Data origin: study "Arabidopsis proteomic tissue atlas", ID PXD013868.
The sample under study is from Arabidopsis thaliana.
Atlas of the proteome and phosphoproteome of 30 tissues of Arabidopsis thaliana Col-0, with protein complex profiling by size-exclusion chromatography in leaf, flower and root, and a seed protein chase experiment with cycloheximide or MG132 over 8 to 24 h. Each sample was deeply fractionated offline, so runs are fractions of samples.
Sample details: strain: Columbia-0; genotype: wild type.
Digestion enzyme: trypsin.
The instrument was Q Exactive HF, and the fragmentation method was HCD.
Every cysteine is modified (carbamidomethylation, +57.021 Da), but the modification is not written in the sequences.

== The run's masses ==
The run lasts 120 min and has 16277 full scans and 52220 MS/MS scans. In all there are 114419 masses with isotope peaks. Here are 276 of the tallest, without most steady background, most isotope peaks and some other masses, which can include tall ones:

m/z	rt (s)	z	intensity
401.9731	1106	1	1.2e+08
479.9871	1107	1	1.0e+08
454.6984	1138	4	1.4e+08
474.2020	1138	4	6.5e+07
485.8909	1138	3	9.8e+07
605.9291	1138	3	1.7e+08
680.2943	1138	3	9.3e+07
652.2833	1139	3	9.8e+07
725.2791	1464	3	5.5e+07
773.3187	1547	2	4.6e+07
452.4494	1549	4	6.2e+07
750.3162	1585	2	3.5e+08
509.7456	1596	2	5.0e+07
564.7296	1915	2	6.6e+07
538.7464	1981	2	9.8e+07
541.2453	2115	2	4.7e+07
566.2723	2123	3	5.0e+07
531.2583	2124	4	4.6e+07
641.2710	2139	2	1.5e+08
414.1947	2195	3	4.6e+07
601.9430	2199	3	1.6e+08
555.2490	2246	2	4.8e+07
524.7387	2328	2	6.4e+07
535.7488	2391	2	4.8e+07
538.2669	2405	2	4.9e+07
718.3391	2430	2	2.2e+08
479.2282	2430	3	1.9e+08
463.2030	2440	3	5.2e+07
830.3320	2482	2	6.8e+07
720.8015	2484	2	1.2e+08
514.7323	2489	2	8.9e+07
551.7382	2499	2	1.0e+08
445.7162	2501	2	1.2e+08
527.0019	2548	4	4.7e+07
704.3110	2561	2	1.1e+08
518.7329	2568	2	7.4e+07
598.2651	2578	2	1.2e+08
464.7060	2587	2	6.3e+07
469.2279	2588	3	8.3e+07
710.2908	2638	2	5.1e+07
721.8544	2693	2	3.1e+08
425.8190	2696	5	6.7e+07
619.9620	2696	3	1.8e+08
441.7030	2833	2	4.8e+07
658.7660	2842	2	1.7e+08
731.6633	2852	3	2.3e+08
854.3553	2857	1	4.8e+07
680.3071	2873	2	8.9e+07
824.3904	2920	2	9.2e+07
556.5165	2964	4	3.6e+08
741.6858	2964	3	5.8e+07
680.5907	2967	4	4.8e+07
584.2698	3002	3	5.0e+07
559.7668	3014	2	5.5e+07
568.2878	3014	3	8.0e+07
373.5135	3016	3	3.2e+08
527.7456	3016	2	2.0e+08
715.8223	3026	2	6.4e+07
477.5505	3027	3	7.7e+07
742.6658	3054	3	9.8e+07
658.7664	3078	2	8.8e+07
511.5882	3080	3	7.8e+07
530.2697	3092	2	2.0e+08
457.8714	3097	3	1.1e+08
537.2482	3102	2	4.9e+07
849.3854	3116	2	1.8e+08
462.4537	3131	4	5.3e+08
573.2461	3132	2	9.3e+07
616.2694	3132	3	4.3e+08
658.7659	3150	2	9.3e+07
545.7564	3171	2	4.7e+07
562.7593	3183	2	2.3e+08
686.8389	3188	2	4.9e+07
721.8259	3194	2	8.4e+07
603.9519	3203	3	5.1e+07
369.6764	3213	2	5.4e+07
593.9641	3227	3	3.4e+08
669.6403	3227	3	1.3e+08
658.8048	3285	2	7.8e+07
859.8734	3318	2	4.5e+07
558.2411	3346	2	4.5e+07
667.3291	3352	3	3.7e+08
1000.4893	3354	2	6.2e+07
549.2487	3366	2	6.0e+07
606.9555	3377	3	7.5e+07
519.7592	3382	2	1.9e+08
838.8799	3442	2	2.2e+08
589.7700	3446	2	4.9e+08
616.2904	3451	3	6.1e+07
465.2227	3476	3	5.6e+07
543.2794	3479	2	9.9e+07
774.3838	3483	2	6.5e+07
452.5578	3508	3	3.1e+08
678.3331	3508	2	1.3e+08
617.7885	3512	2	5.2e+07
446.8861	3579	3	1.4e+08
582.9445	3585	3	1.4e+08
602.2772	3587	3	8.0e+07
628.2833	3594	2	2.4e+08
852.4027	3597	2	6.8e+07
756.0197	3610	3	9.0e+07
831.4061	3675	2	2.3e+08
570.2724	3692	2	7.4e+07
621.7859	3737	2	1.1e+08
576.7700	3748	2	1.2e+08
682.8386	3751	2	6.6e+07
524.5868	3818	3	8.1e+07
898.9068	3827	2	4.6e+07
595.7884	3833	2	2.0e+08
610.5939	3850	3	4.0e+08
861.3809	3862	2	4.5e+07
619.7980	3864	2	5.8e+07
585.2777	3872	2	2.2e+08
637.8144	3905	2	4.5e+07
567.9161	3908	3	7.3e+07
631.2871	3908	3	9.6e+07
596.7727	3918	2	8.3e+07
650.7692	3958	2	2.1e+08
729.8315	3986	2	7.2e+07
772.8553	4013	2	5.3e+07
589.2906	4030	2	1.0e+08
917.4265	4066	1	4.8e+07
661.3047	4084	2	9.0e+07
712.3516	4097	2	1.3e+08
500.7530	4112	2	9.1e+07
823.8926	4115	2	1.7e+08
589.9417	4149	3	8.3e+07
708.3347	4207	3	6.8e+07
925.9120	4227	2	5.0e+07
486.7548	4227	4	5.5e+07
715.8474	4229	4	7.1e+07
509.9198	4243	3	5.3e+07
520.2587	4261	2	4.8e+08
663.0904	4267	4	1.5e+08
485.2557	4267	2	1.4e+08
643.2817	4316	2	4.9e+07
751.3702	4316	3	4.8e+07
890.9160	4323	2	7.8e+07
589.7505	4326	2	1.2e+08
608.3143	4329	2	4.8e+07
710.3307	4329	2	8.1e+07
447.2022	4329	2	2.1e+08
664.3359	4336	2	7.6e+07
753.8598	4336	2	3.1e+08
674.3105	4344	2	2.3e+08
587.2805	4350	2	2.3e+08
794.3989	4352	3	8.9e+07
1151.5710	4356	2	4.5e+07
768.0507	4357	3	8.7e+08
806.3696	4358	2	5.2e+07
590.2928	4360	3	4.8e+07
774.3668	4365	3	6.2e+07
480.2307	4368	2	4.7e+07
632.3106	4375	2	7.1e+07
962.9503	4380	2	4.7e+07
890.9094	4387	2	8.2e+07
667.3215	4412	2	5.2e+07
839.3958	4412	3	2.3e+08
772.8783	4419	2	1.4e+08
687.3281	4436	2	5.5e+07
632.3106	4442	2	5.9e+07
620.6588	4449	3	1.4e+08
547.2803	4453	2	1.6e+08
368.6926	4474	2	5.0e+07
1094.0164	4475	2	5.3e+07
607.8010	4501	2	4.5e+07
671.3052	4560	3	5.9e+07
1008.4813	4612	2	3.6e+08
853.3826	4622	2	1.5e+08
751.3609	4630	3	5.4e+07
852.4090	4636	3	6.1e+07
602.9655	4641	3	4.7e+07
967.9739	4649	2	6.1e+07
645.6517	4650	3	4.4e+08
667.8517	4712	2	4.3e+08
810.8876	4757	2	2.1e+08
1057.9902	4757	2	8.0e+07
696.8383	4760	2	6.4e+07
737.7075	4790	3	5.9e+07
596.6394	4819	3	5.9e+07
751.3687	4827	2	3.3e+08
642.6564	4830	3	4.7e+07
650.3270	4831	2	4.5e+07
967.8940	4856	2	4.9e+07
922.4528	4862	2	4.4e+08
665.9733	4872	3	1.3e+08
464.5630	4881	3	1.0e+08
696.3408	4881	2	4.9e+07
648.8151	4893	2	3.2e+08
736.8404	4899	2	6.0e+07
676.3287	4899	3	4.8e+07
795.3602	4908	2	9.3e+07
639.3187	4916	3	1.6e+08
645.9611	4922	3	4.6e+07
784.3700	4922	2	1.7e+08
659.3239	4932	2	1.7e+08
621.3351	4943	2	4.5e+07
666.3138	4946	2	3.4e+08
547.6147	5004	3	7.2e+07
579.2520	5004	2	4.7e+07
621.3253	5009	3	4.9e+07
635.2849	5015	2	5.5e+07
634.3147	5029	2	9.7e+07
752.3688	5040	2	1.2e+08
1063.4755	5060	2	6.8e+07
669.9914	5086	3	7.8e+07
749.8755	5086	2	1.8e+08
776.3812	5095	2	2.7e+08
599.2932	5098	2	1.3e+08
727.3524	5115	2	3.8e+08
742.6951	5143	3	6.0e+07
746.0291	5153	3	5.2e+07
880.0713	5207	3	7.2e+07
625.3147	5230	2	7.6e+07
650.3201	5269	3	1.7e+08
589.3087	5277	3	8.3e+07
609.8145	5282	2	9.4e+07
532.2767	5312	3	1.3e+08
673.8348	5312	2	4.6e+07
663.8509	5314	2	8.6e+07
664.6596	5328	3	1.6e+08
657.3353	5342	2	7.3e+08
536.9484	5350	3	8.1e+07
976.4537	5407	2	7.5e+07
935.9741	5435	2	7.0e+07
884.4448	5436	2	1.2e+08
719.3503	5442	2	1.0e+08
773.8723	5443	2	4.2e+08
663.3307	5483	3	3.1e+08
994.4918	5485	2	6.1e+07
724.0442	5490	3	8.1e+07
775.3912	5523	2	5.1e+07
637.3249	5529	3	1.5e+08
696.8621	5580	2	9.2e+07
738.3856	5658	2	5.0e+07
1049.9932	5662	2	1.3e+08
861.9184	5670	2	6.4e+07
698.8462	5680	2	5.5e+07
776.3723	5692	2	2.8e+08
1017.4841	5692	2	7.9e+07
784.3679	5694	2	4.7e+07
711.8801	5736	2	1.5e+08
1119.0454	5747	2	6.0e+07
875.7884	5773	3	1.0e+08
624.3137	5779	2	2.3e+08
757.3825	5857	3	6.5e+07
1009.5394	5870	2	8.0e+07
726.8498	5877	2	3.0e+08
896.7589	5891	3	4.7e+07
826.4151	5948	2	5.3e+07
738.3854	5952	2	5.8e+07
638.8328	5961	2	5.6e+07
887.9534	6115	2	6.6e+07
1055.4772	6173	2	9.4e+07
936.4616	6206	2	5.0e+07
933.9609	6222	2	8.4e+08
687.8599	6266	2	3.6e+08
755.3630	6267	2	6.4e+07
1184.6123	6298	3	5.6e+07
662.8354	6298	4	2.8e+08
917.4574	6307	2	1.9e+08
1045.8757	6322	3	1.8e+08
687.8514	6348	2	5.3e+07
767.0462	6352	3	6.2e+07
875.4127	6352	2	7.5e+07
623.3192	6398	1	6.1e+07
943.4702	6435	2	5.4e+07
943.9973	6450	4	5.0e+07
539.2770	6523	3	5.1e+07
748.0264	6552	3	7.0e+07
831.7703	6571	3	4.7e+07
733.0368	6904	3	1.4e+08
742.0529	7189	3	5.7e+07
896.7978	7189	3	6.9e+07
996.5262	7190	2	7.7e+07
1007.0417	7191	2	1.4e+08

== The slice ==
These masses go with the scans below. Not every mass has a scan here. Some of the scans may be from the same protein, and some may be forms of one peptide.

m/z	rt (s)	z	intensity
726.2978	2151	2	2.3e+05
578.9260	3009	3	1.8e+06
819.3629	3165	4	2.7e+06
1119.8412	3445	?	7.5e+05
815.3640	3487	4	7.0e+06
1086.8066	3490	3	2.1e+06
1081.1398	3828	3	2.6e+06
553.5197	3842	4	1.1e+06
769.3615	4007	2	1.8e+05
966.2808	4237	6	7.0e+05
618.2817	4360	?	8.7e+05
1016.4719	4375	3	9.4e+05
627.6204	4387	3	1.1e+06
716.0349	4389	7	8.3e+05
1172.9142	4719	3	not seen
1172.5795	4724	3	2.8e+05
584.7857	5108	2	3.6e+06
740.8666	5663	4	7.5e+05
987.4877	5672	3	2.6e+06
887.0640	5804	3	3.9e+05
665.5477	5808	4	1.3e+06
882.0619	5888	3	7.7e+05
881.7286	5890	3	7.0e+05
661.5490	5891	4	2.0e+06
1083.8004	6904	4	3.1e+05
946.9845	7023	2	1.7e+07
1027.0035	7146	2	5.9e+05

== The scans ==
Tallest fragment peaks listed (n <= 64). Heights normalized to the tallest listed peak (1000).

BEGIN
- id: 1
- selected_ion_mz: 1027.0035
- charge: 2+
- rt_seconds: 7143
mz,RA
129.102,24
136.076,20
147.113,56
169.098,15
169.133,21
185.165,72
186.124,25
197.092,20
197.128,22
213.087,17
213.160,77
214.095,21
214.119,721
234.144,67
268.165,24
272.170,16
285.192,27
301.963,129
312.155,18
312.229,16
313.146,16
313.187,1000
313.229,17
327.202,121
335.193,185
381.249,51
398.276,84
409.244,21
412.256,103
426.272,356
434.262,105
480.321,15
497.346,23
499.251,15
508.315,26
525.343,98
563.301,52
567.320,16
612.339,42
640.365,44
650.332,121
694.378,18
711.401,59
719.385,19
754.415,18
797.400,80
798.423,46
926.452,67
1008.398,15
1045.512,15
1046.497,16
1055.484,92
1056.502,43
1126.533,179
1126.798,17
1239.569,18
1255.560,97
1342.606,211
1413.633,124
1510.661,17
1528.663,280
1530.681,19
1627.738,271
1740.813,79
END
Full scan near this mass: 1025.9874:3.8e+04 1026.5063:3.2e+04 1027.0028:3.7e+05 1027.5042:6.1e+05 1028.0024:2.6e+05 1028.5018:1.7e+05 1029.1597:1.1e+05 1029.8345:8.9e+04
Peak identities:
129.102  y1-H2O
147.113  y1
185.165  int. VI-CO
186.124  a2
197.092  b2-NH3
213.160  int. VI
214.119  b2
234.144  y2
285.192  a3
312.229  int. VIV
313.187  b3
327.202  int. NVI
335.193  y3
398.276  a4
409.244  b4-NH3
426.272  b4
434.262  y4
497.346  a5
508.315  b5-NH3
525.343  b5
563.301  y5
640.365  b6
650.332  y6
694.378  b7-NH3
711.401  b7
797.400  y7
798.423  b8
926.452  y8
1055.484  y9
1126.533  y10
1239.569  b12-NH3
1255.560  y11
1342.606  y12
1413.633  y13
1510.661  y14-H2O
1528.663  y14
1627.738  y15
1740.813  y16
Peptide call: VNVIVDASEAEEFSEVTSK
Certainty: 99%

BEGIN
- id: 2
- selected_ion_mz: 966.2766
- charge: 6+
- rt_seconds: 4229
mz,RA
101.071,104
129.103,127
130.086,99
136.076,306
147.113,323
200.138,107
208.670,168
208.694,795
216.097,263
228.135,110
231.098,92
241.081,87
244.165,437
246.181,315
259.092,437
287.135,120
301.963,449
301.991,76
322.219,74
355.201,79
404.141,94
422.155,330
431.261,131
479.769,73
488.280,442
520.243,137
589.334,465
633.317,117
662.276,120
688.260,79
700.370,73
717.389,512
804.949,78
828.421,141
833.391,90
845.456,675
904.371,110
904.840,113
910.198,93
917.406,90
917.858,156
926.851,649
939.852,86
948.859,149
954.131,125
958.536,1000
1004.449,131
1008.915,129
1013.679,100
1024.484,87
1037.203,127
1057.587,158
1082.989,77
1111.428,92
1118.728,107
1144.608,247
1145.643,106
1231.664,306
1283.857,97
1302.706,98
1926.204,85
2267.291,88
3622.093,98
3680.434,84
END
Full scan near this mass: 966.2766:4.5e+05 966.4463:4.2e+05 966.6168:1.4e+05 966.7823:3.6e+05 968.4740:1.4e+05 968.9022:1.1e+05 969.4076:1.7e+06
Peak identities: -
Peptide call: none found

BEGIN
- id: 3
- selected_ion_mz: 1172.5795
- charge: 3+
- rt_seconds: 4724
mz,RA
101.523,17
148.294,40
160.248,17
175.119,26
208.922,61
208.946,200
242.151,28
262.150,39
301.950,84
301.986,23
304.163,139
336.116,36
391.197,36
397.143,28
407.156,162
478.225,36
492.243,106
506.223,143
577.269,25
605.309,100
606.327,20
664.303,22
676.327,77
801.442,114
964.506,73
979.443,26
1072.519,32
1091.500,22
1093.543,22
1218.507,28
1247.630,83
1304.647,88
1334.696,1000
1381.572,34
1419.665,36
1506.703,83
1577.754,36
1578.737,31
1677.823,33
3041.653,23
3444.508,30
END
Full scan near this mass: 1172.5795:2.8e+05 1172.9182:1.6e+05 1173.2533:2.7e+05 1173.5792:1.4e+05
Peak identities:
175.119  y1
262.150  y2
336.116  int. DGY
391.197  y3
407.156  int. DGYA
492.243  y4
801.442  y7
964.506  y8
1091.500  y21²⁺
1093.543  y9
1247.630  y11
1304.647  y12
1419.665  y13
1506.703  y14
1577.754  y15
Peptide call: APDPLPPYPASVKDGYAVVASDGPGEYPVITESR with an M+1 precursor
Certainty: 90%

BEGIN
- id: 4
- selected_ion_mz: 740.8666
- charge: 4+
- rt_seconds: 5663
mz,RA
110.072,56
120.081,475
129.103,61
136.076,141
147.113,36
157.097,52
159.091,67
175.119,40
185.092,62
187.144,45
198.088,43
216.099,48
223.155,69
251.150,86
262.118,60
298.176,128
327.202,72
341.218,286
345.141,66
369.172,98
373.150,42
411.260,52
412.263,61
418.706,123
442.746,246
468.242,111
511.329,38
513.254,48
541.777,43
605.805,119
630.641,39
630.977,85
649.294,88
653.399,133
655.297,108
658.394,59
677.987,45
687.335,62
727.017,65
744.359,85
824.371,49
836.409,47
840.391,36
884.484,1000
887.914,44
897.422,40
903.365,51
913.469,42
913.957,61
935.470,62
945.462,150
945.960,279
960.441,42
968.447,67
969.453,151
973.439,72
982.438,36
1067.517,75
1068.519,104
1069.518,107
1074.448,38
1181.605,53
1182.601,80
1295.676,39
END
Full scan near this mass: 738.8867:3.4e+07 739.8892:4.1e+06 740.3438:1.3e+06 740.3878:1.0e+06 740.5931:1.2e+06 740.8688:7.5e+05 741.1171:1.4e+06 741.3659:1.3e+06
Peak identities:
110.072  Imm-H
120.081  Imm-F
136.076  Imm-Y
175.119  y1
198.088  int. TN-H2O
216.099  int. TN
223.155  a2
251.150  b2
369.172  b6²⁺
418.706  b7²⁺
442.746  y7²⁺
468.242  b8²⁺
541.777  b9²⁺
605.805  b10²⁺
655.297  b16³⁺
658.394  y5
687.335  b11²⁺
744.359  b12²⁺
824.371  b13²⁺
836.409  b7
884.484  y7
935.470  b8
973.439  b16-H2O²⁺
982.438  b16²⁺
Peptide call: HIFDSHVVFQYNCTNTIPEQLLER
Certainty: 99%

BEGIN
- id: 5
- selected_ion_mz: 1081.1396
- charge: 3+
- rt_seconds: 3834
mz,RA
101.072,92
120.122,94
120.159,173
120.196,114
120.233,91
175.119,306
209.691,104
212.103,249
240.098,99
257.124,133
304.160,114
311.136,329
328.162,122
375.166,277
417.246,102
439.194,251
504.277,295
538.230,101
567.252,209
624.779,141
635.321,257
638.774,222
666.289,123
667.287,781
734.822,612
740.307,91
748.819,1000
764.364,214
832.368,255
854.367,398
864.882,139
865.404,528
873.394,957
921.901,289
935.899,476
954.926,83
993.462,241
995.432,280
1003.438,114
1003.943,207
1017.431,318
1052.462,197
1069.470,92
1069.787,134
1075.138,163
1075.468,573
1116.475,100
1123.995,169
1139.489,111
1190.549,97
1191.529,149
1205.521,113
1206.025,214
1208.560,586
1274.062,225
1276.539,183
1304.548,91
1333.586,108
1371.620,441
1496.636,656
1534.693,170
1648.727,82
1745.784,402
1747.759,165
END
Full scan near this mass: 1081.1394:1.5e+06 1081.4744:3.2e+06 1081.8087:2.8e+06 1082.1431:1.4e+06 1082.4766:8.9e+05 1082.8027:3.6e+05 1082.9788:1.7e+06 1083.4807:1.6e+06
Peak identities:
101.072  Imm-Q
175.119  y1
212.103  int. PN
257.124  int. QQ
304.160  y2
311.136  b3
328.162  int. AQQ
375.166  int. YPN
417.246  y3
439.194  b4
504.277  y4
538.230  int. YPNY
567.252  b5
635.321  y5
638.774  b11²⁺
666.289  int. PNYYQ
667.287  b12²⁺
740.307  b13-NH3²⁺
748.819  b13²⁺
764.364  y6
832.368  b7
854.367  b15²⁺
864.882  y14-NH3²⁺
865.404  y7
873.394  y14²⁺
935.899  b16²⁺
954.926  y15²⁺
993.462  y8
995.432  b8
1017.431  b17²⁺
1052.462  b9
1075.138  prec-H2O³⁺
1075.468  prec-NH3³⁺
1123.995  y19²⁺
1139.489  b10
1190.549  y10-H2O
1191.529  y10-NH3
1205.521  y20²⁺
1206.025  y20²⁺+i
1208.560  y10
1274.062  y21²⁺
1276.539  b11
1371.620  y11
1496.636  b13
1534.693  y12
1648.727  y13
1745.784  y14
Peptide call: (-17.03)-QAQQQQHYGSHGYPNYYQSQTEMSLER
Certainty: 99%

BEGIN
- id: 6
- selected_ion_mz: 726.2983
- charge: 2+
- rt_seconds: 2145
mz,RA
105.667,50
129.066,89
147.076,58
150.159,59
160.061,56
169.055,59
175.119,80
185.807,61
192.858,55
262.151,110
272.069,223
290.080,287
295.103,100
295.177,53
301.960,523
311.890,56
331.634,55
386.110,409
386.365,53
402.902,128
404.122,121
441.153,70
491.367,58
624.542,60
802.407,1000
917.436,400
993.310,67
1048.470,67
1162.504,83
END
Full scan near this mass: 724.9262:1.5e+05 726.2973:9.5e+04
Peak identities:
175.119  y1
262.151  y2
272.069  b2-H2O
290.080  b2
386.110  b3-H2O
404.122  b3
802.407  y7
917.436  y8
1048.470  y9
1162.504  y10
Peptide call: ECNMDPNETVSR
Certainty: 99%

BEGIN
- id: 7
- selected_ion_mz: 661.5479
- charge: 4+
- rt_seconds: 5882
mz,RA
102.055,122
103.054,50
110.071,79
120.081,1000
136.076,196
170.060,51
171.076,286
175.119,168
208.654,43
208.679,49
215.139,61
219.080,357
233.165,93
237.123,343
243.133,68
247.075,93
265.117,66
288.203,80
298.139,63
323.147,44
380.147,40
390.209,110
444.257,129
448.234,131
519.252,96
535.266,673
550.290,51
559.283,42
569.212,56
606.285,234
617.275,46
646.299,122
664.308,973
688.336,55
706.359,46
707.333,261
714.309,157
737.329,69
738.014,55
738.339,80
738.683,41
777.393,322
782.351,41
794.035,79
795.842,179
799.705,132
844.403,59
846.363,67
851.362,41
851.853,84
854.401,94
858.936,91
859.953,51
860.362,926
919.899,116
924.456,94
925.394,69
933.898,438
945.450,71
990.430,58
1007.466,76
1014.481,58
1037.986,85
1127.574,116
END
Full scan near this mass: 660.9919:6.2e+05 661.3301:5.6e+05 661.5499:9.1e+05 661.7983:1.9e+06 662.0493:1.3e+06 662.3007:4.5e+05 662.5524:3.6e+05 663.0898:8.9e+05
Peak identities:
102.055  Imm-E
110.071  Imm-H
120.081  Imm-F
136.076  Imm-Y
175.119  y1
215.139  int. LE-CO
219.080  a2
243.133  int. LE
247.075  b2
288.203  y2
323.147  int. ANH
448.234  y3
535.266  y4
569.212  b5
646.299  y5-H2O
664.308  y5
714.309  b13²⁺
738.014  y18³⁺
777.393  y6
795.842  b14²⁺
799.705  y20³⁺
851.362  b15-H2O²⁺
851.853  b15-NH3²⁺
860.362  b15²⁺
924.456  y7
933.898  b16²⁺
945.450  y15²⁺
990.430  b17²⁺
1037.986  y17²⁺
Peptide call: DMANHGQSGERPFYEFLESCLR
Certainty: 99%

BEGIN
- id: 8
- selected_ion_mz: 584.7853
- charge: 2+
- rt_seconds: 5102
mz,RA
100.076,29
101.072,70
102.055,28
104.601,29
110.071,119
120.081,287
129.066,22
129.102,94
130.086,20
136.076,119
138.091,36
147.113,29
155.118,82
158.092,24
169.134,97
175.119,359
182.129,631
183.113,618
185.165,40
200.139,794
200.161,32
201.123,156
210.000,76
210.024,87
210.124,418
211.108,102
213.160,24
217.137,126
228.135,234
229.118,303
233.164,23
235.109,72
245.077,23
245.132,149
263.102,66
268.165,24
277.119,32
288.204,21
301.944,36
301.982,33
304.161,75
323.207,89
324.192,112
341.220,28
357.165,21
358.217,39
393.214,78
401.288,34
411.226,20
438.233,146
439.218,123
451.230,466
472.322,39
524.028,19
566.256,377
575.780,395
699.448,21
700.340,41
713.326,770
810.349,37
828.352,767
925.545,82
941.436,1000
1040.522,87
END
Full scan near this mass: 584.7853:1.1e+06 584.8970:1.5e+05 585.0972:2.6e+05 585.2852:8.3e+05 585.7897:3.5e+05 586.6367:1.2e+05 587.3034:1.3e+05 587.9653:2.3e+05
Peak identities:
101.072  a1
102.055  Imm-E
120.081  Imm-F
158.092  y1-NH3
175.119  y1
185.165  int. VL-CO
200.139  a2
201.123  int. LD-CO
210.124  b2-H2O
211.108  b2-NH3
213.160  int. VL
228.135  b2
229.118  int. LD
235.109  int. DF-CO
263.102  int. DF
277.119  int. FE
304.161  y2
323.207  b3-H2O
324.192  b3-NH3
341.220  b3
357.165  y5²⁺
438.233  b4-H2O
439.218  b4-NH3
451.230  y3
566.256  y4
575.780  prec-H2O²⁺
713.326  y5
810.349  y6-H2O
828.352  y6
941.436  y7
Peptide call: QVLDFDFER
Certainty: 99%

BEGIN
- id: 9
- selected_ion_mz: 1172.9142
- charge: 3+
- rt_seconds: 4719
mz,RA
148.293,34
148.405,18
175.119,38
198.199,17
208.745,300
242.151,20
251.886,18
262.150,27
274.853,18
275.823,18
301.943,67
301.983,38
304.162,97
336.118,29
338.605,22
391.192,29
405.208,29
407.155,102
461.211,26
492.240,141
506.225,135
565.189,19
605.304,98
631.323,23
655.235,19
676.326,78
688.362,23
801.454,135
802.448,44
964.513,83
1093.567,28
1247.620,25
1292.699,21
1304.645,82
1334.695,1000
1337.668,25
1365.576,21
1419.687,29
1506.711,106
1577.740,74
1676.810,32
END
Peak identities:
175.119  y1
262.150  y2
336.118  int. DGY
391.192  y3
407.155  int. DGYA
492.240  y4
688.362  b7
801.454  y7
964.513  y8
1093.567  y9
1247.620  y11
1304.645  y12
1419.687  y13
1506.711  y14
1577.740  y15
1676.810  y16
Peptide call: APDPLPPYPASVKDGYAVVASDGPGEYPVITESR with an M+2 precursor
Certainty: 90%

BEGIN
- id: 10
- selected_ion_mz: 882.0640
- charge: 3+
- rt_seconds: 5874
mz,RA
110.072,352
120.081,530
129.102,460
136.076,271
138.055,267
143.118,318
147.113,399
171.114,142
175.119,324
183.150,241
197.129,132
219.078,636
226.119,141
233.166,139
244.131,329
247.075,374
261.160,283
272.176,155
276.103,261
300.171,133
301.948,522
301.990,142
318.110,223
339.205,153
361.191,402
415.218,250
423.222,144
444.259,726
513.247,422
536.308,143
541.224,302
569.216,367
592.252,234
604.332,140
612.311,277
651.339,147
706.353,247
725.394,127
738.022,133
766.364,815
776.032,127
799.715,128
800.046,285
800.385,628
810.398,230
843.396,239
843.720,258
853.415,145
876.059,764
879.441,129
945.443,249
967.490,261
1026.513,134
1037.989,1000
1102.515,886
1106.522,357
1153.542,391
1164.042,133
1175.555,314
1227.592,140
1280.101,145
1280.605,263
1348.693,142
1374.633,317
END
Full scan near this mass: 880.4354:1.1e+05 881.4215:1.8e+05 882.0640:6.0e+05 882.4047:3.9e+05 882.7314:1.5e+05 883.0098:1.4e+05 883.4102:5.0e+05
Peak identities:
110.072  Imm-H
120.081  Imm-F
136.076  Imm-Y
175.119  y1
219.078  a2
247.075  b2
276.103  b5-H2O²⁺
318.110  b3
541.224  a5
569.216  b5
592.252  b11²⁺
776.032  y19³⁺
800.385  y12-NH3²⁺
876.059  prec-NH3³⁺
945.443  y15²⁺
1037.989  y17²⁺
1106.522  y18²⁺
Peptide call: DMANHGQSGERPFYEFLESCLR with an M+1 precursor
Certainty: 85%

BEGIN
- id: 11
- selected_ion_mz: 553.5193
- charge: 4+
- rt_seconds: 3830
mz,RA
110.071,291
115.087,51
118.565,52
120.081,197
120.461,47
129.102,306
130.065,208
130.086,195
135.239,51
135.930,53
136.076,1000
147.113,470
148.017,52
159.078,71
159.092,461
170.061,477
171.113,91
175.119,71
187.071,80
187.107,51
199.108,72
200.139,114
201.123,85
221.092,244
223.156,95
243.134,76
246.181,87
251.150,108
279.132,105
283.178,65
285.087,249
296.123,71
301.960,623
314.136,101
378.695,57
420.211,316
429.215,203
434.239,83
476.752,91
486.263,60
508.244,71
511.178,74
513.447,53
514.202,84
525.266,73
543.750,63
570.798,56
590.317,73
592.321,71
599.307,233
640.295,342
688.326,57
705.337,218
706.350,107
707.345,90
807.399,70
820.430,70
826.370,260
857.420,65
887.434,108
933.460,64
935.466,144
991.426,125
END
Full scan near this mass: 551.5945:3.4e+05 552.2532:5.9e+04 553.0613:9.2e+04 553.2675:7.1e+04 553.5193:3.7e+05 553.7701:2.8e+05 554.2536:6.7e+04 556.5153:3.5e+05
Peak identities:
110.071  Imm-H
129.102  y1-H2O
130.086  y1-NH3
136.076  Imm-Y
147.113  y1
159.092  Imm-W
199.108  y3²⁺
223.156  a2
243.134  b4²⁺
251.150  b2
296.123  int. PTD-H2O
314.136  int. PTD
378.695  b7²⁺
420.211  b8-H2O²⁺
429.215  b8²⁺
476.752  b9-H2O²⁺
508.244  y4-NH3
525.266  y4
640.295  y5
826.370  y6
857.420  b8
Peptide call: HIPHAEATLPTDTWDQSYK with an M+1 precursor
Certainty: 99%

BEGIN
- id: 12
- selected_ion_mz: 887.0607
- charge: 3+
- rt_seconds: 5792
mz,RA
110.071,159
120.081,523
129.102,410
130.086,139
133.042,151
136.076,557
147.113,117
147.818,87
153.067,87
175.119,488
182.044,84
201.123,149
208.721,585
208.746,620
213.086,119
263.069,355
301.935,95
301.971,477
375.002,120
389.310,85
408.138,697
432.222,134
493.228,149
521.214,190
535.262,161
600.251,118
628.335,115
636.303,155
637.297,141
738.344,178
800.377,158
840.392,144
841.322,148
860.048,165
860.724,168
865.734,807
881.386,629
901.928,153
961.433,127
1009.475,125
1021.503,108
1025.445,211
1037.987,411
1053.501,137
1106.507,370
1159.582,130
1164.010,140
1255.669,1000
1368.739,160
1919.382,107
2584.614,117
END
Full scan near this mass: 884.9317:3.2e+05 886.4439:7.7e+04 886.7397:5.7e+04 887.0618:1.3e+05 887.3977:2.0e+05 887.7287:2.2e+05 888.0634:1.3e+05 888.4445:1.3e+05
Compared with scan 7, this peptide measures about 16.00 Da heavier. The peaks in common include that scan's y1, y4 and y17²⁺. Shifted by that mass: scan 7's b2 to 263.069.
Peak identities:
110.071  Imm-H
120.081  Imm-F
133.042  Imm-C(cam)
136.076  Imm-Y
175.119  y1
263.069  b2
535.262  y4
600.251  b11²⁺
800.377  y12-NH3²⁺
881.386  prec-NH3³⁺
901.928  y14²⁺
1009.475  y16²⁺
1037.987  y17²⁺
1053.501  y8
1106.507  y18²⁺
Peptide call: DM(+15.99)ANHGQSGERPFYEFLESCLR
Certainty: 90%

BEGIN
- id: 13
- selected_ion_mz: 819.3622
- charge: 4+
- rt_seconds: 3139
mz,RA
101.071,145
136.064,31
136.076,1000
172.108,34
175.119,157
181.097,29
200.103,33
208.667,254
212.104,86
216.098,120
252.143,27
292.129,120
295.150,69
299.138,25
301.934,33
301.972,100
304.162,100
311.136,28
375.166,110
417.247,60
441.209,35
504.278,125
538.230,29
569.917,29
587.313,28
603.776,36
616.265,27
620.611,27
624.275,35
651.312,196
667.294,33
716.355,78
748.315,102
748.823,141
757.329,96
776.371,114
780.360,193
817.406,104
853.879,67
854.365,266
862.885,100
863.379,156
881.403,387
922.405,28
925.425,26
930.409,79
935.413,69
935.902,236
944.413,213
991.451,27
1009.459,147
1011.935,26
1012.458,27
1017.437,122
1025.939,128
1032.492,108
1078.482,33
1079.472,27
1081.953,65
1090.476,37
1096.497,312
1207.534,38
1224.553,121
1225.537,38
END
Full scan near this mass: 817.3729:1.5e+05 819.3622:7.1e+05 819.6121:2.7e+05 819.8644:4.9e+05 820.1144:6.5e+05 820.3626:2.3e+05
Relative to scan 5, this peptide measures about 33.02 Da heavier. Recurring here: scan 5's y1, y2, y3 and y4.
Peak identities:
101.071  a1
136.076  Imm-Y
172.108  a2
175.119  y1
200.103  b2
212.104  int. PN
216.098  int. QS
292.129  int. YQ
304.162  y2
311.136  b3-NH3
375.166  int. YPN
417.247  y3
441.209  y7²⁺
504.278  y4
538.230  int. YPNY
587.313  y5-CH4SO
603.776  y10-H2O²⁺
651.312  y5
667.294  b12-NH3²⁺
716.355  y6-CH4SO
748.823  b13-NH3²⁺
757.329  b13²⁺
780.360  y6
817.406  y7-CH4SO
853.879  b15-H2O²⁺
854.365  b15-NH3²⁺
862.885  b15²⁺
863.379  b15²⁺+i
881.403  y7
935.413  b16-H2O²⁺
935.902  b16-NH3²⁺
944.413  b16²⁺
1009.459  y8
1012.458  b8
1017.437  b17-NH3²⁺
1025.939  b17²⁺
1032.492  y9-CH4SO
1078.482  y9-H2O
1079.472  y9-NH3
1096.497  y9
1207.534  y10-NH3
1224.553  y10
Peptide call: QAQQQQHYGSHGYPNYYQSQTEM(+15.99)SLER
Certainty: 99%

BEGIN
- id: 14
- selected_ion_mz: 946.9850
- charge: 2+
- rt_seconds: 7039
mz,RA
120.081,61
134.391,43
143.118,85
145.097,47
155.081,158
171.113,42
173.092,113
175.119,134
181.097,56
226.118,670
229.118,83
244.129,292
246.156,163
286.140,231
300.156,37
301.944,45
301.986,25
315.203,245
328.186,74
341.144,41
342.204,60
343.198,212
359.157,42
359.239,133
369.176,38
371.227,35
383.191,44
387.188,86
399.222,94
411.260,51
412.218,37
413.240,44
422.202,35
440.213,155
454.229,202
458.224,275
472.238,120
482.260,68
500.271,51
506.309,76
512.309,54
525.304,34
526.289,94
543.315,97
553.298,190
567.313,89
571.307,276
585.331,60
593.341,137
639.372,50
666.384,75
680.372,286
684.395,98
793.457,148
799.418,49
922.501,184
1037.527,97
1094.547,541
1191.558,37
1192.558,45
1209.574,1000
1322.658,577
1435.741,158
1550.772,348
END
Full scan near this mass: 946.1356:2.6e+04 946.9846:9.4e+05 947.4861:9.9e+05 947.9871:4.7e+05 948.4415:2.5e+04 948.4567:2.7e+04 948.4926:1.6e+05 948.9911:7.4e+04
Peak identities:
120.081  Imm-F
143.118  int. AV-CO
145.097  a2
155.081  b2-H2O
171.113  int. AV
173.092  b2
175.119  y1
226.118  b3-H2O
229.118  int. DL
244.129  b3
246.156  y2
286.140  int. AVD
315.203  a4
328.186  int. VDL
342.204  int. DLL
343.198  b4
359.239  y3
387.188  int. TAVD
399.222  int. AVDL
440.213  b5-H2O
458.224  b5
506.309  y4
543.315  a6
553.298  b6-H2O
571.307  b6
593.341  y5
666.384  b7-H2O
680.372  y6
684.395  b7
793.457  y7
799.418  b8
922.501  y8
1037.527  y9
1094.547  y10
1191.558  y11-H2O
1192.558  y11-NH3
1209.574  y11
1322.658  y12
1435.741  y13
1550.772  y14
Peptide call: ATAVDLLDGDELSSFLAR
Certainty: 99%

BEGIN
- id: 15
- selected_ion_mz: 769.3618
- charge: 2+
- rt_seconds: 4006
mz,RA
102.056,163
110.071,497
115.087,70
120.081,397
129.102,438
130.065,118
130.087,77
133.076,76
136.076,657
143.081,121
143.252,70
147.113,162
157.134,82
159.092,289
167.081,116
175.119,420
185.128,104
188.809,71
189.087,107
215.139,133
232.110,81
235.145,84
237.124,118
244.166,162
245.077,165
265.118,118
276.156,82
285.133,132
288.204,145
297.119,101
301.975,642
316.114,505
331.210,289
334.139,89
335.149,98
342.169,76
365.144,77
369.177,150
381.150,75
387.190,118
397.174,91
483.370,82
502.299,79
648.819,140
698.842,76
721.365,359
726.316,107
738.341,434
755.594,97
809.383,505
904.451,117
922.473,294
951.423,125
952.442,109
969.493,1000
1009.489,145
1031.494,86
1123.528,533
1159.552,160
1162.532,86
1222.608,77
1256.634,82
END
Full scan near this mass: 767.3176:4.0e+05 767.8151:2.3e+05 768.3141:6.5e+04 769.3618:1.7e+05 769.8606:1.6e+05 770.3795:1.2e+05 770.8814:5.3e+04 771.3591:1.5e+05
Peak identities:
102.056  a1
136.076  Imm-Y
175.119  y1
245.077  b2
316.114  b3
397.174  b4-H2O
738.341  y6
809.383  y7
904.451  y8-H2O
922.473  y8
1009.489  y9
1123.528  y10
1222.608  y11
Peptide call: EDAVNSLAYEAEAR
Certainty: 99%

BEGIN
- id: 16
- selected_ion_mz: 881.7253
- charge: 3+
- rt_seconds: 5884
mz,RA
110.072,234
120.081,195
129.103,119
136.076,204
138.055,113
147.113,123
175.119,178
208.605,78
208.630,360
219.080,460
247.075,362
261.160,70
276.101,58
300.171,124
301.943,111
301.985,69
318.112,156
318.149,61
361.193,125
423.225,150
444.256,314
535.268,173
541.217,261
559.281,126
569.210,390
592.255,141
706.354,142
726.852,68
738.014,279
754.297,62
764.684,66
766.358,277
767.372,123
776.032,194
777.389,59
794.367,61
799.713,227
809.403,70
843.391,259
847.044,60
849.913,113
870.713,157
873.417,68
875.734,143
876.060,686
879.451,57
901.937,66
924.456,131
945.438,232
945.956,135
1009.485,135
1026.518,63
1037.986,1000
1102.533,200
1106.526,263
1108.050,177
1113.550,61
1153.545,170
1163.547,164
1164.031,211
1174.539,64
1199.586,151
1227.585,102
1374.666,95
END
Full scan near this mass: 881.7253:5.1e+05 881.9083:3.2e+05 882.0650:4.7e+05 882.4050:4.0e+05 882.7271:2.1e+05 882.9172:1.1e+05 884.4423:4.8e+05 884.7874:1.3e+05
The same neutral mass as scan 7, at another charge and at about the same time. Recurring here: scan 7's b5, y1, y4, y6, y7, y15²⁺, y17²⁺ and y20³⁺.
Peak identities:
110.072  Imm-H
120.081  Imm-F
136.076  Imm-Y
175.119  y1
219.080  a2
247.075  b2
261.160  int. FL
276.101  b5-H2O²⁺
318.112  b3
535.268  y4
541.217  a5
569.210  b5
592.255  b11²⁺
754.297  b7
776.032  y19³⁺
777.389  y6
799.713  y20³⁺
843.391  y21³⁺
873.417  y13²⁺
875.734  prec-H2O³⁺
876.060  prec-NH3³⁺
901.937  y14²⁺
924.456  y7
945.438  y15²⁺
1009.485  y16²⁺
1037.986  y17²⁺
1106.526  y18²⁺
1163.547  y19²⁺
Peptide call: DMANHGQSGERPFYEFLESCLR
Certainty: 99%

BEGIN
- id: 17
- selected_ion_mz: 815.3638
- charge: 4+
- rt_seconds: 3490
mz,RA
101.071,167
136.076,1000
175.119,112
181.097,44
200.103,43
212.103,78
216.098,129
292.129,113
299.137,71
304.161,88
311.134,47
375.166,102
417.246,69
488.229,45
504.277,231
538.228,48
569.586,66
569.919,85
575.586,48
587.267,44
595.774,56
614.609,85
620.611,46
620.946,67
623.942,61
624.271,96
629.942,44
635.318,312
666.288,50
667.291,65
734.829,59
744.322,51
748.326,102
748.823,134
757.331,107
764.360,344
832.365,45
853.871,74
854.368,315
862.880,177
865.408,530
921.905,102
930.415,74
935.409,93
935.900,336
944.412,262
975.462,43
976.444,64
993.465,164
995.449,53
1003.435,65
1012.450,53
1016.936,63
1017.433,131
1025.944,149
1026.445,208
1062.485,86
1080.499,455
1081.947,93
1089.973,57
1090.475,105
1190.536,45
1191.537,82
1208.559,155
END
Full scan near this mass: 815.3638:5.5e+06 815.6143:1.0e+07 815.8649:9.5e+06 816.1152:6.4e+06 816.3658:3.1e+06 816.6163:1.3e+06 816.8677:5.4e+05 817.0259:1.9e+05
Against scan 13, the neutral mass is about 15.99 Da lighter. The peaks in common include that scan's b13²⁺, b15²⁺, b16²⁺, b17²⁺, y1, y2, y3 and y4. Moved by the same mass: that scan's y5 to 635.318, y6 to 764.360, y7 to 865.408, y8 to 993.465, y9 to 1080.499.
Peak identities:
101.071  a1
136.076  Imm-Y
175.119  y1
200.103  b2
212.103  int. PN
216.098  int. QS
292.129  int. YQ
304.161  y2
311.134  b3-NH3
375.166  int. YPN
417.246  y3
488.229  y8-H2O²⁺
504.277  y4
538.228  int. YPNY
575.586  b15³⁺
595.774  y10-H2O²⁺
629.942  b16³⁺
635.318  y5
666.288  int. PNYYQ
667.291  b12-NH3²⁺
748.326  b13-H2O²⁺
748.823  b13-NH3²⁺
757.331  b13²⁺
764.360  y6
832.365  b21³⁺
853.871  b15-H2O²⁺
854.368  b15-NH3²⁺
862.880  b15²⁺
865.408  y7
935.409  b16-H2O²⁺
935.900  b16-NH3²⁺
944.412  b16²⁺
975.462  y8-H2O
976.444  y8-NH3
993.465  y8
1012.450  b8
1016.936  b17-H2O²⁺
1017.433  b17-NH3²⁺
1025.944  b17²⁺
1026.445  b17²⁺+i
1062.485  y9-H2O
1080.499  y9
1089.973  b18²⁺
1090.475  b18²⁺+i
1190.536  y10-H2O
1191.537  y10-NH3
1208.559  y10
Peptide call: QAQQQQHYGSHGYPNYYQSQTEMSLER
Certainty: 99%

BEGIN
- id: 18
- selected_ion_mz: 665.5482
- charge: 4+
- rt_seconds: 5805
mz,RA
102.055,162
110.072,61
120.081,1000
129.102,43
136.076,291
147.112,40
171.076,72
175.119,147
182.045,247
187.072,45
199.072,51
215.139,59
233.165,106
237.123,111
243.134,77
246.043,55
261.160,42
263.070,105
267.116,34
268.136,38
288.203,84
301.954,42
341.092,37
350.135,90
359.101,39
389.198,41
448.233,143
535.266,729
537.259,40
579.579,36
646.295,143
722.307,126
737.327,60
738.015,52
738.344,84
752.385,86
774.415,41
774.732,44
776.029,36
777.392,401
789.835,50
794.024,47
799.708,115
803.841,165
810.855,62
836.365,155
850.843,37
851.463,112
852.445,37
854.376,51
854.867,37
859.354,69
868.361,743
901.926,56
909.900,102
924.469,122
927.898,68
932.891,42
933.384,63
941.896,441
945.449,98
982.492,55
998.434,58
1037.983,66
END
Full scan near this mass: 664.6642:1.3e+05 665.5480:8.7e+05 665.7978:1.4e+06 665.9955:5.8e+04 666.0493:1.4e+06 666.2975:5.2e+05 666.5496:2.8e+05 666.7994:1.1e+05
Same neutral mass as scan 12, in a different charge state and at about the same time. Recurring here: that scan's b2, y1, y4, y14²⁺ and y17²⁺.
Peak identities:
102.055  Imm-E
110.072  Imm-H
120.081  Imm-F
136.076  Imm-Y
175.119  y1
187.072  int. GE
199.072  b2-CH4SO
215.139  int. LE-CO
233.165  int. FL-CO
243.134  int. LE
261.160  int. FL
263.070  b2
268.136  y4²⁺
288.203  y2
389.198  y6²⁺
448.233  y3
535.266  y4
646.295  y5-H2O
722.307  b13²⁺
738.015  y18³⁺
738.344  y18³⁺+i
776.029  y19³⁺
777.392  y6
799.708  y20³⁺
803.841  b14²⁺
859.354  b15-H2O²⁺
868.361  b15²⁺
901.926  y14²⁺
924.469  y7
932.891  b16-H2O²⁺
933.384  b16-NH3²⁺
941.896  b16²⁺
945.449  y15²⁺
998.434  b17²⁺
1037.983  y17²⁺
Peptide call: DM(+15.99)ANHGQSGERPFYEFLESCLR
Certainty: 99%

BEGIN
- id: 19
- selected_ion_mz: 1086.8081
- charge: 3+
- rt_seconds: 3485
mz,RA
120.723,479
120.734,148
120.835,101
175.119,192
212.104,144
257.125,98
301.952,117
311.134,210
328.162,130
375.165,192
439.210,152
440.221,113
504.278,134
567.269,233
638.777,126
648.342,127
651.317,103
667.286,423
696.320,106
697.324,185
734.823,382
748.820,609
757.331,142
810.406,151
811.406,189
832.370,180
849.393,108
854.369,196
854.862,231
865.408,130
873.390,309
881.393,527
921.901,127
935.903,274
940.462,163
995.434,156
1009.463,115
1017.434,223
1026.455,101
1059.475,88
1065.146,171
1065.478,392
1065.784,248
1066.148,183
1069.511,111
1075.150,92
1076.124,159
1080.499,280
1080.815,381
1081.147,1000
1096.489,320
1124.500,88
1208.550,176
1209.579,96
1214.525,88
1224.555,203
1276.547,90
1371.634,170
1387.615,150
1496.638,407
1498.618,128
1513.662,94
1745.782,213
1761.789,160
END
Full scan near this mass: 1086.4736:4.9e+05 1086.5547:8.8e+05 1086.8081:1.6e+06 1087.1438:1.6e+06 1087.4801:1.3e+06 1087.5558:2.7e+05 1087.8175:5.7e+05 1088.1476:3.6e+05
Same neutral mass as scan 17, at another charge and at about the same time. Recurring here: that scan's b13²⁺, y1, y4, y7, y9 and y10.
Peak identities:
175.119  y1
212.104  int. PN
257.125  int. QQ
311.134  b3-NH3
328.162  b3
375.165  int. YPN
504.278  y4
638.777  b11-NH3²⁺
667.286  b12-NH3²⁺
748.820  b13-NH3²⁺
757.331  b13²⁺
832.370  b7-NH3
849.393  b7
854.369  b15-NH3²⁺
865.408  y7
873.390  y14²⁺
935.903  b16-NH3²⁺
995.434  b8-NH3
1017.434  b17-NH3²⁺
1080.499  y9
1080.815  prec-H2O³⁺
1081.147  prec-NH3³⁺
1208.550  y10
1276.547  b11-NH3
1496.638  b13-NH3
1513.662  b13
1745.782  y14
Peptide call: QAQQQQHYGSHGYPNYYQSQTEMSLER
Certainty: 90%

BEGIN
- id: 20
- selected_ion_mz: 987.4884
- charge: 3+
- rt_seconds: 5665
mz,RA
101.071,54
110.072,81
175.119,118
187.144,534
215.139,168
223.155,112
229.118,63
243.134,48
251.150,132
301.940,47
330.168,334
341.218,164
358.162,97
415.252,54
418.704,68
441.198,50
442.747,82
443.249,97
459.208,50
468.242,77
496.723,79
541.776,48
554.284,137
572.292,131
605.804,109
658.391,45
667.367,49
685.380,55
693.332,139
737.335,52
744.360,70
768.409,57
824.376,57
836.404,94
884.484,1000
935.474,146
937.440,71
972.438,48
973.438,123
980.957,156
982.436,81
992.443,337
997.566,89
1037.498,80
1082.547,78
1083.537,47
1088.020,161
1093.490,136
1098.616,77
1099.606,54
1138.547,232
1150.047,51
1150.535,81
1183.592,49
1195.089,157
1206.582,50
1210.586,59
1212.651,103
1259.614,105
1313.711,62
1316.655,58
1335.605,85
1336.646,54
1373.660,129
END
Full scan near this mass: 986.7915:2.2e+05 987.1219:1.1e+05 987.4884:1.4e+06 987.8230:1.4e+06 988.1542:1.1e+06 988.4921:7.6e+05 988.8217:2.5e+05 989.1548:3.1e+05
The same neutral mass as scan 4, at another charge and at about the same time. The peaks in common include scan 4's b10²⁺, b12²⁺, b13²⁺, b16²⁺, y1, y5, y7 and y7²⁺.
Peak identities:
101.071  Imm-Q
110.072  Imm-H
175.119  y1
223.155  a2
243.134  int. LE
251.150  b2
418.704  b7²⁺
442.747  y7²⁺
468.242  b8²⁺
541.776  b9²⁺
605.804  b10²⁺
658.391  y5
737.335  b6
744.360  b12²⁺
824.376  b13²⁺
836.404  b7
884.484  y7
935.474  b8
973.438  b16-H2O²⁺
982.436  b16²⁺
997.566  y8
1082.547  b9
1098.616  y9
1210.586  b10
1212.651  y10
1313.711  y11
1373.660  b11
Peptide call: HIFDSHVVFQYNCTNTIPEQLLER
Certainty: 99%
Probably co-isolated: TIDLELTTLSSTNHVELTPSDAGFQDR, charge 3, m/z 987.49; its peaks: b2 215.139, b3 330.168, b4 443.249, b5 572.292, b6 685.380, y6 693.332, y9 992.443, y10 1093.490, y11 1206.582

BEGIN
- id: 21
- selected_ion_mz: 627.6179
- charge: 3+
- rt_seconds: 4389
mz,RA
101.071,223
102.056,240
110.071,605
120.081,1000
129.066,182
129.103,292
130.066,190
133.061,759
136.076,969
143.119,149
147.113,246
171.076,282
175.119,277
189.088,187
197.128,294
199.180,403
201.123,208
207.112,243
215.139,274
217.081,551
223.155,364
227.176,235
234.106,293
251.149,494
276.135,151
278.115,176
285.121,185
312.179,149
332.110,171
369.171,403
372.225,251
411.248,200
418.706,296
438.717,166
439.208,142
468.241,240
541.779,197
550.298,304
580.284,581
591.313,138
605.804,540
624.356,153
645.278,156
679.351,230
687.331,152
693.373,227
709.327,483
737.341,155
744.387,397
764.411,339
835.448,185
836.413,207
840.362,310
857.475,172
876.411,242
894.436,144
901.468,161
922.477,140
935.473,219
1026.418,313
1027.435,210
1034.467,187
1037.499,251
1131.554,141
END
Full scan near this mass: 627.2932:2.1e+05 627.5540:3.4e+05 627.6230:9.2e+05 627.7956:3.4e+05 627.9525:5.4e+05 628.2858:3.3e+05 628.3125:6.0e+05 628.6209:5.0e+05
Compared with scan 4, the neutral mass is about 1079.61 Da lighter. The peaks in common include scan 4's b6²⁺, b7, b7²⁺, b8, b8²⁺, b9²⁺, b10²⁺ and b11²⁺.
Peak identities:
101.071  Imm-Q
110.071  Imm-H
120.081  Imm-F
133.061  y1
136.076  Imm-Y
217.081  y2-NH3
223.155  a2
234.106  y2
251.149  b2
276.135  int. FQ
278.115  int. YN
369.171  b6²⁺
418.706  b7²⁺
468.241  b8²⁺
541.779  b9²⁺
605.804  b10²⁺
687.331  b11²⁺
737.341  b6
836.413  b7
935.473  b8
1027.435  y8-H2O
Peptide call: HIFDSHVVFQYNCTN
Certainty: 99%

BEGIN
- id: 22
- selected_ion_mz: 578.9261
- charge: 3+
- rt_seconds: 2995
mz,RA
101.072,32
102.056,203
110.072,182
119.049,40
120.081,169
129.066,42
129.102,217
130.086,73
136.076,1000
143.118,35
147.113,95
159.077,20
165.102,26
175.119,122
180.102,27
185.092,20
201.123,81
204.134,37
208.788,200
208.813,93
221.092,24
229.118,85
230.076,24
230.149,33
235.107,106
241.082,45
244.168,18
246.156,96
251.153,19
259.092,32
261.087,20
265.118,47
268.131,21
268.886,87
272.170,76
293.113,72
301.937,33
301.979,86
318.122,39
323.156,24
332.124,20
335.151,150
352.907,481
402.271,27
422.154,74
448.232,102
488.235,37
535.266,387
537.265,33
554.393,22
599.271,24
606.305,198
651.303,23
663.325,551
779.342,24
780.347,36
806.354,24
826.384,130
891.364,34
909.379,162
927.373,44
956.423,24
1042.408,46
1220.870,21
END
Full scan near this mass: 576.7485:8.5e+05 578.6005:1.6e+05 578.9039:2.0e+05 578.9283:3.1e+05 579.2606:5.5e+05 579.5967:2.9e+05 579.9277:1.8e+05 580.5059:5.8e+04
Peak identities:
101.072  int. GA-CO
102.056  Imm-E
129.066  int. GA
136.076  Imm-Y
159.077  int. AS
175.119  y1
180.102  b3²⁺
201.123  int. SI
221.092  int. YG
230.149  b2
241.082  int. EE-H2O
259.092  int. EE
265.118  int. EY-CO
293.113  int. EY
318.122  y2-NH3
323.156  y6-H2O²⁺
335.151  y2
422.154  int. EEY
448.232  y3
488.235  b4
535.266  y4
606.305  y5
651.303  b5
663.325  y6
780.347  b6
826.384  y7
891.364  b7-H2O
909.379  b7
Peptide call: TKEEYEEYGASICR
Certainty: 99%

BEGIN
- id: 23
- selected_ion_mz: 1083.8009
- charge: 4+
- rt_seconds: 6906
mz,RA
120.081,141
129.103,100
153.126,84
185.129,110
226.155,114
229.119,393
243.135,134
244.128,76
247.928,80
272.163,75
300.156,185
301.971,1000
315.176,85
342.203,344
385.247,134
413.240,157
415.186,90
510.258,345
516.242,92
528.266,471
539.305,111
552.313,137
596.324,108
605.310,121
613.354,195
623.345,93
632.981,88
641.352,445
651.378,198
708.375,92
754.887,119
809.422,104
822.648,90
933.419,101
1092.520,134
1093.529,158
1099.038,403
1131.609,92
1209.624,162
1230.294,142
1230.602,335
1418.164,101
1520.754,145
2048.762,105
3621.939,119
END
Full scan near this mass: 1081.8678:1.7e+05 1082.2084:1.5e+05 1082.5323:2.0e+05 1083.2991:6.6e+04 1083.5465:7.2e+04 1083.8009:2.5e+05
Peak identities:
120.081  Imm-F
129.103  y1-H2O
229.119  b2
300.156  int. LEG
342.203  b3
413.240  int. LEGL
415.186  int. DLEG
510.258  b5-H2O
528.266  b5
552.313  int. PVQNL
605.310  y5
613.354  a6
623.345  b6-H2O
641.352  b6
1092.520  y9
1093.529  y9+i
1230.294  y32³⁺
Peptide call: LDLEGLPVQNLVPKPLQACASAEEFM(+15.99)EKLPQFDEELSK with an M+3 precursor
Certainty: 55%

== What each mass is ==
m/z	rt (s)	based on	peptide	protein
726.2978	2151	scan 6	ECNMDPNETVSR	F15D2.27
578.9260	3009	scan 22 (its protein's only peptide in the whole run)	TKEEYEEYGASICR	ARP3 (rests on one peptide)
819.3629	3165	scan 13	QAQQQQHYGSHGYPNYYQSQTEM(+15.99)SLER	F15D2.27
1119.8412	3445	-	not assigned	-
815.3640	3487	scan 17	QAQQQQHYGSHGYPNYYQSQTEMSLER	F15D2.27
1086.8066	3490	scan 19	QAQQQQHYGSHGYPNYYQSQTEMSLER	F15D2.27
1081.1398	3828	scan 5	(-17.03)-QAQQQQHYGSHGYPNYYQSQTEMSLER	F15D2.27
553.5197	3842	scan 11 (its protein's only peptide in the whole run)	HIPHAEATLPTDTWDQSYK with an M+1 precursor	CNX1 (rests on one peptide)
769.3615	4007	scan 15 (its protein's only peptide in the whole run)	EDAVNSLAYEAEAR	LBD25 (or a close relative) (rests on one peptide)
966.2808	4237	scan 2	not assigned	-
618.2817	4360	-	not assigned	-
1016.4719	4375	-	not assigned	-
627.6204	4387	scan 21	HIFDSHVVFQYNCTN	At4g34450
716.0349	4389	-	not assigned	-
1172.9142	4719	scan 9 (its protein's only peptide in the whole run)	APDPLPPYPASVKDGYAVVASDGPGEYPVITESR with an M+2 precursor	CNX1 (rests on one peptide)
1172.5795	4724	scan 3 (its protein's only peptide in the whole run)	APDPLPPYPASVKDGYAVVASDGPGEYPVITESR with an M+1 precursor	CNX1 (rests on one peptide)
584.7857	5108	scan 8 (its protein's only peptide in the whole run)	QVLDFDFER	Uncharacterized protein AT4g22290 (O49634) (rests on one peptide)
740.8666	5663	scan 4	HIFDSHVVFQYNCTNTIPEQLLER	At4g34450
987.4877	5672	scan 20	HIFDSHVVFQYNCTNTIPEQLLER	At4g34450
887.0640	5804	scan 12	DM(+15.99)ANHGQSGERPFYEFLESCLR	At4g34450
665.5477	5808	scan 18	DM(+15.99)ANHGQSGERPFYEFLESCLR	At4g34450
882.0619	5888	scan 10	DMANHGQSGERPFYEFLESCLR with an M+1 precursor	At4g34450
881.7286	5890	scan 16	DMANHGQSGERPFYEFLESCLR	At4g34450
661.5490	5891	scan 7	DMANHGQSGERPFYEFLESCLR	At4g34450
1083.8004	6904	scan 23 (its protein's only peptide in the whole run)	LDLEGLPVQNLVPKPLQACASAEEFM(+15.99)EKLPQFDEELSK with an M+3 precursor (uncertain)	AKHSDH1, if the peptide is right (rests on one peptide)
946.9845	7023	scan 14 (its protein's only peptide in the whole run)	ATAVDLLDGDELSSFLAR	AKHSDH1 (rests on one peptide)
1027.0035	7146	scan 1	VNVIVDASEAEEFSEVTSK	At4g34450

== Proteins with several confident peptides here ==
- Scans 1, 4, 7, 10, 12, 16, 18, 20 and 21: 4 peptides of Coatomer subunit gamma (At4g34450, Q0WW26). These scans cover residues 244-265 and 661-703 of its 886 residues.
- Scans 3, 9 and 11: 2 peptides of Molybdopterin biosynthesis protein CNX1 (CNX1, Q39054). These scans cover residues 54-87 and 634-652 of its 670 residues.
- Scans 5, 6, 13, 17 and 19: 2 peptides of Uncharacterized protein F15D2.27 (F15D2.27, Q9C7R5). These scans cover residues 45-56 and 803-829 of its 858 residues.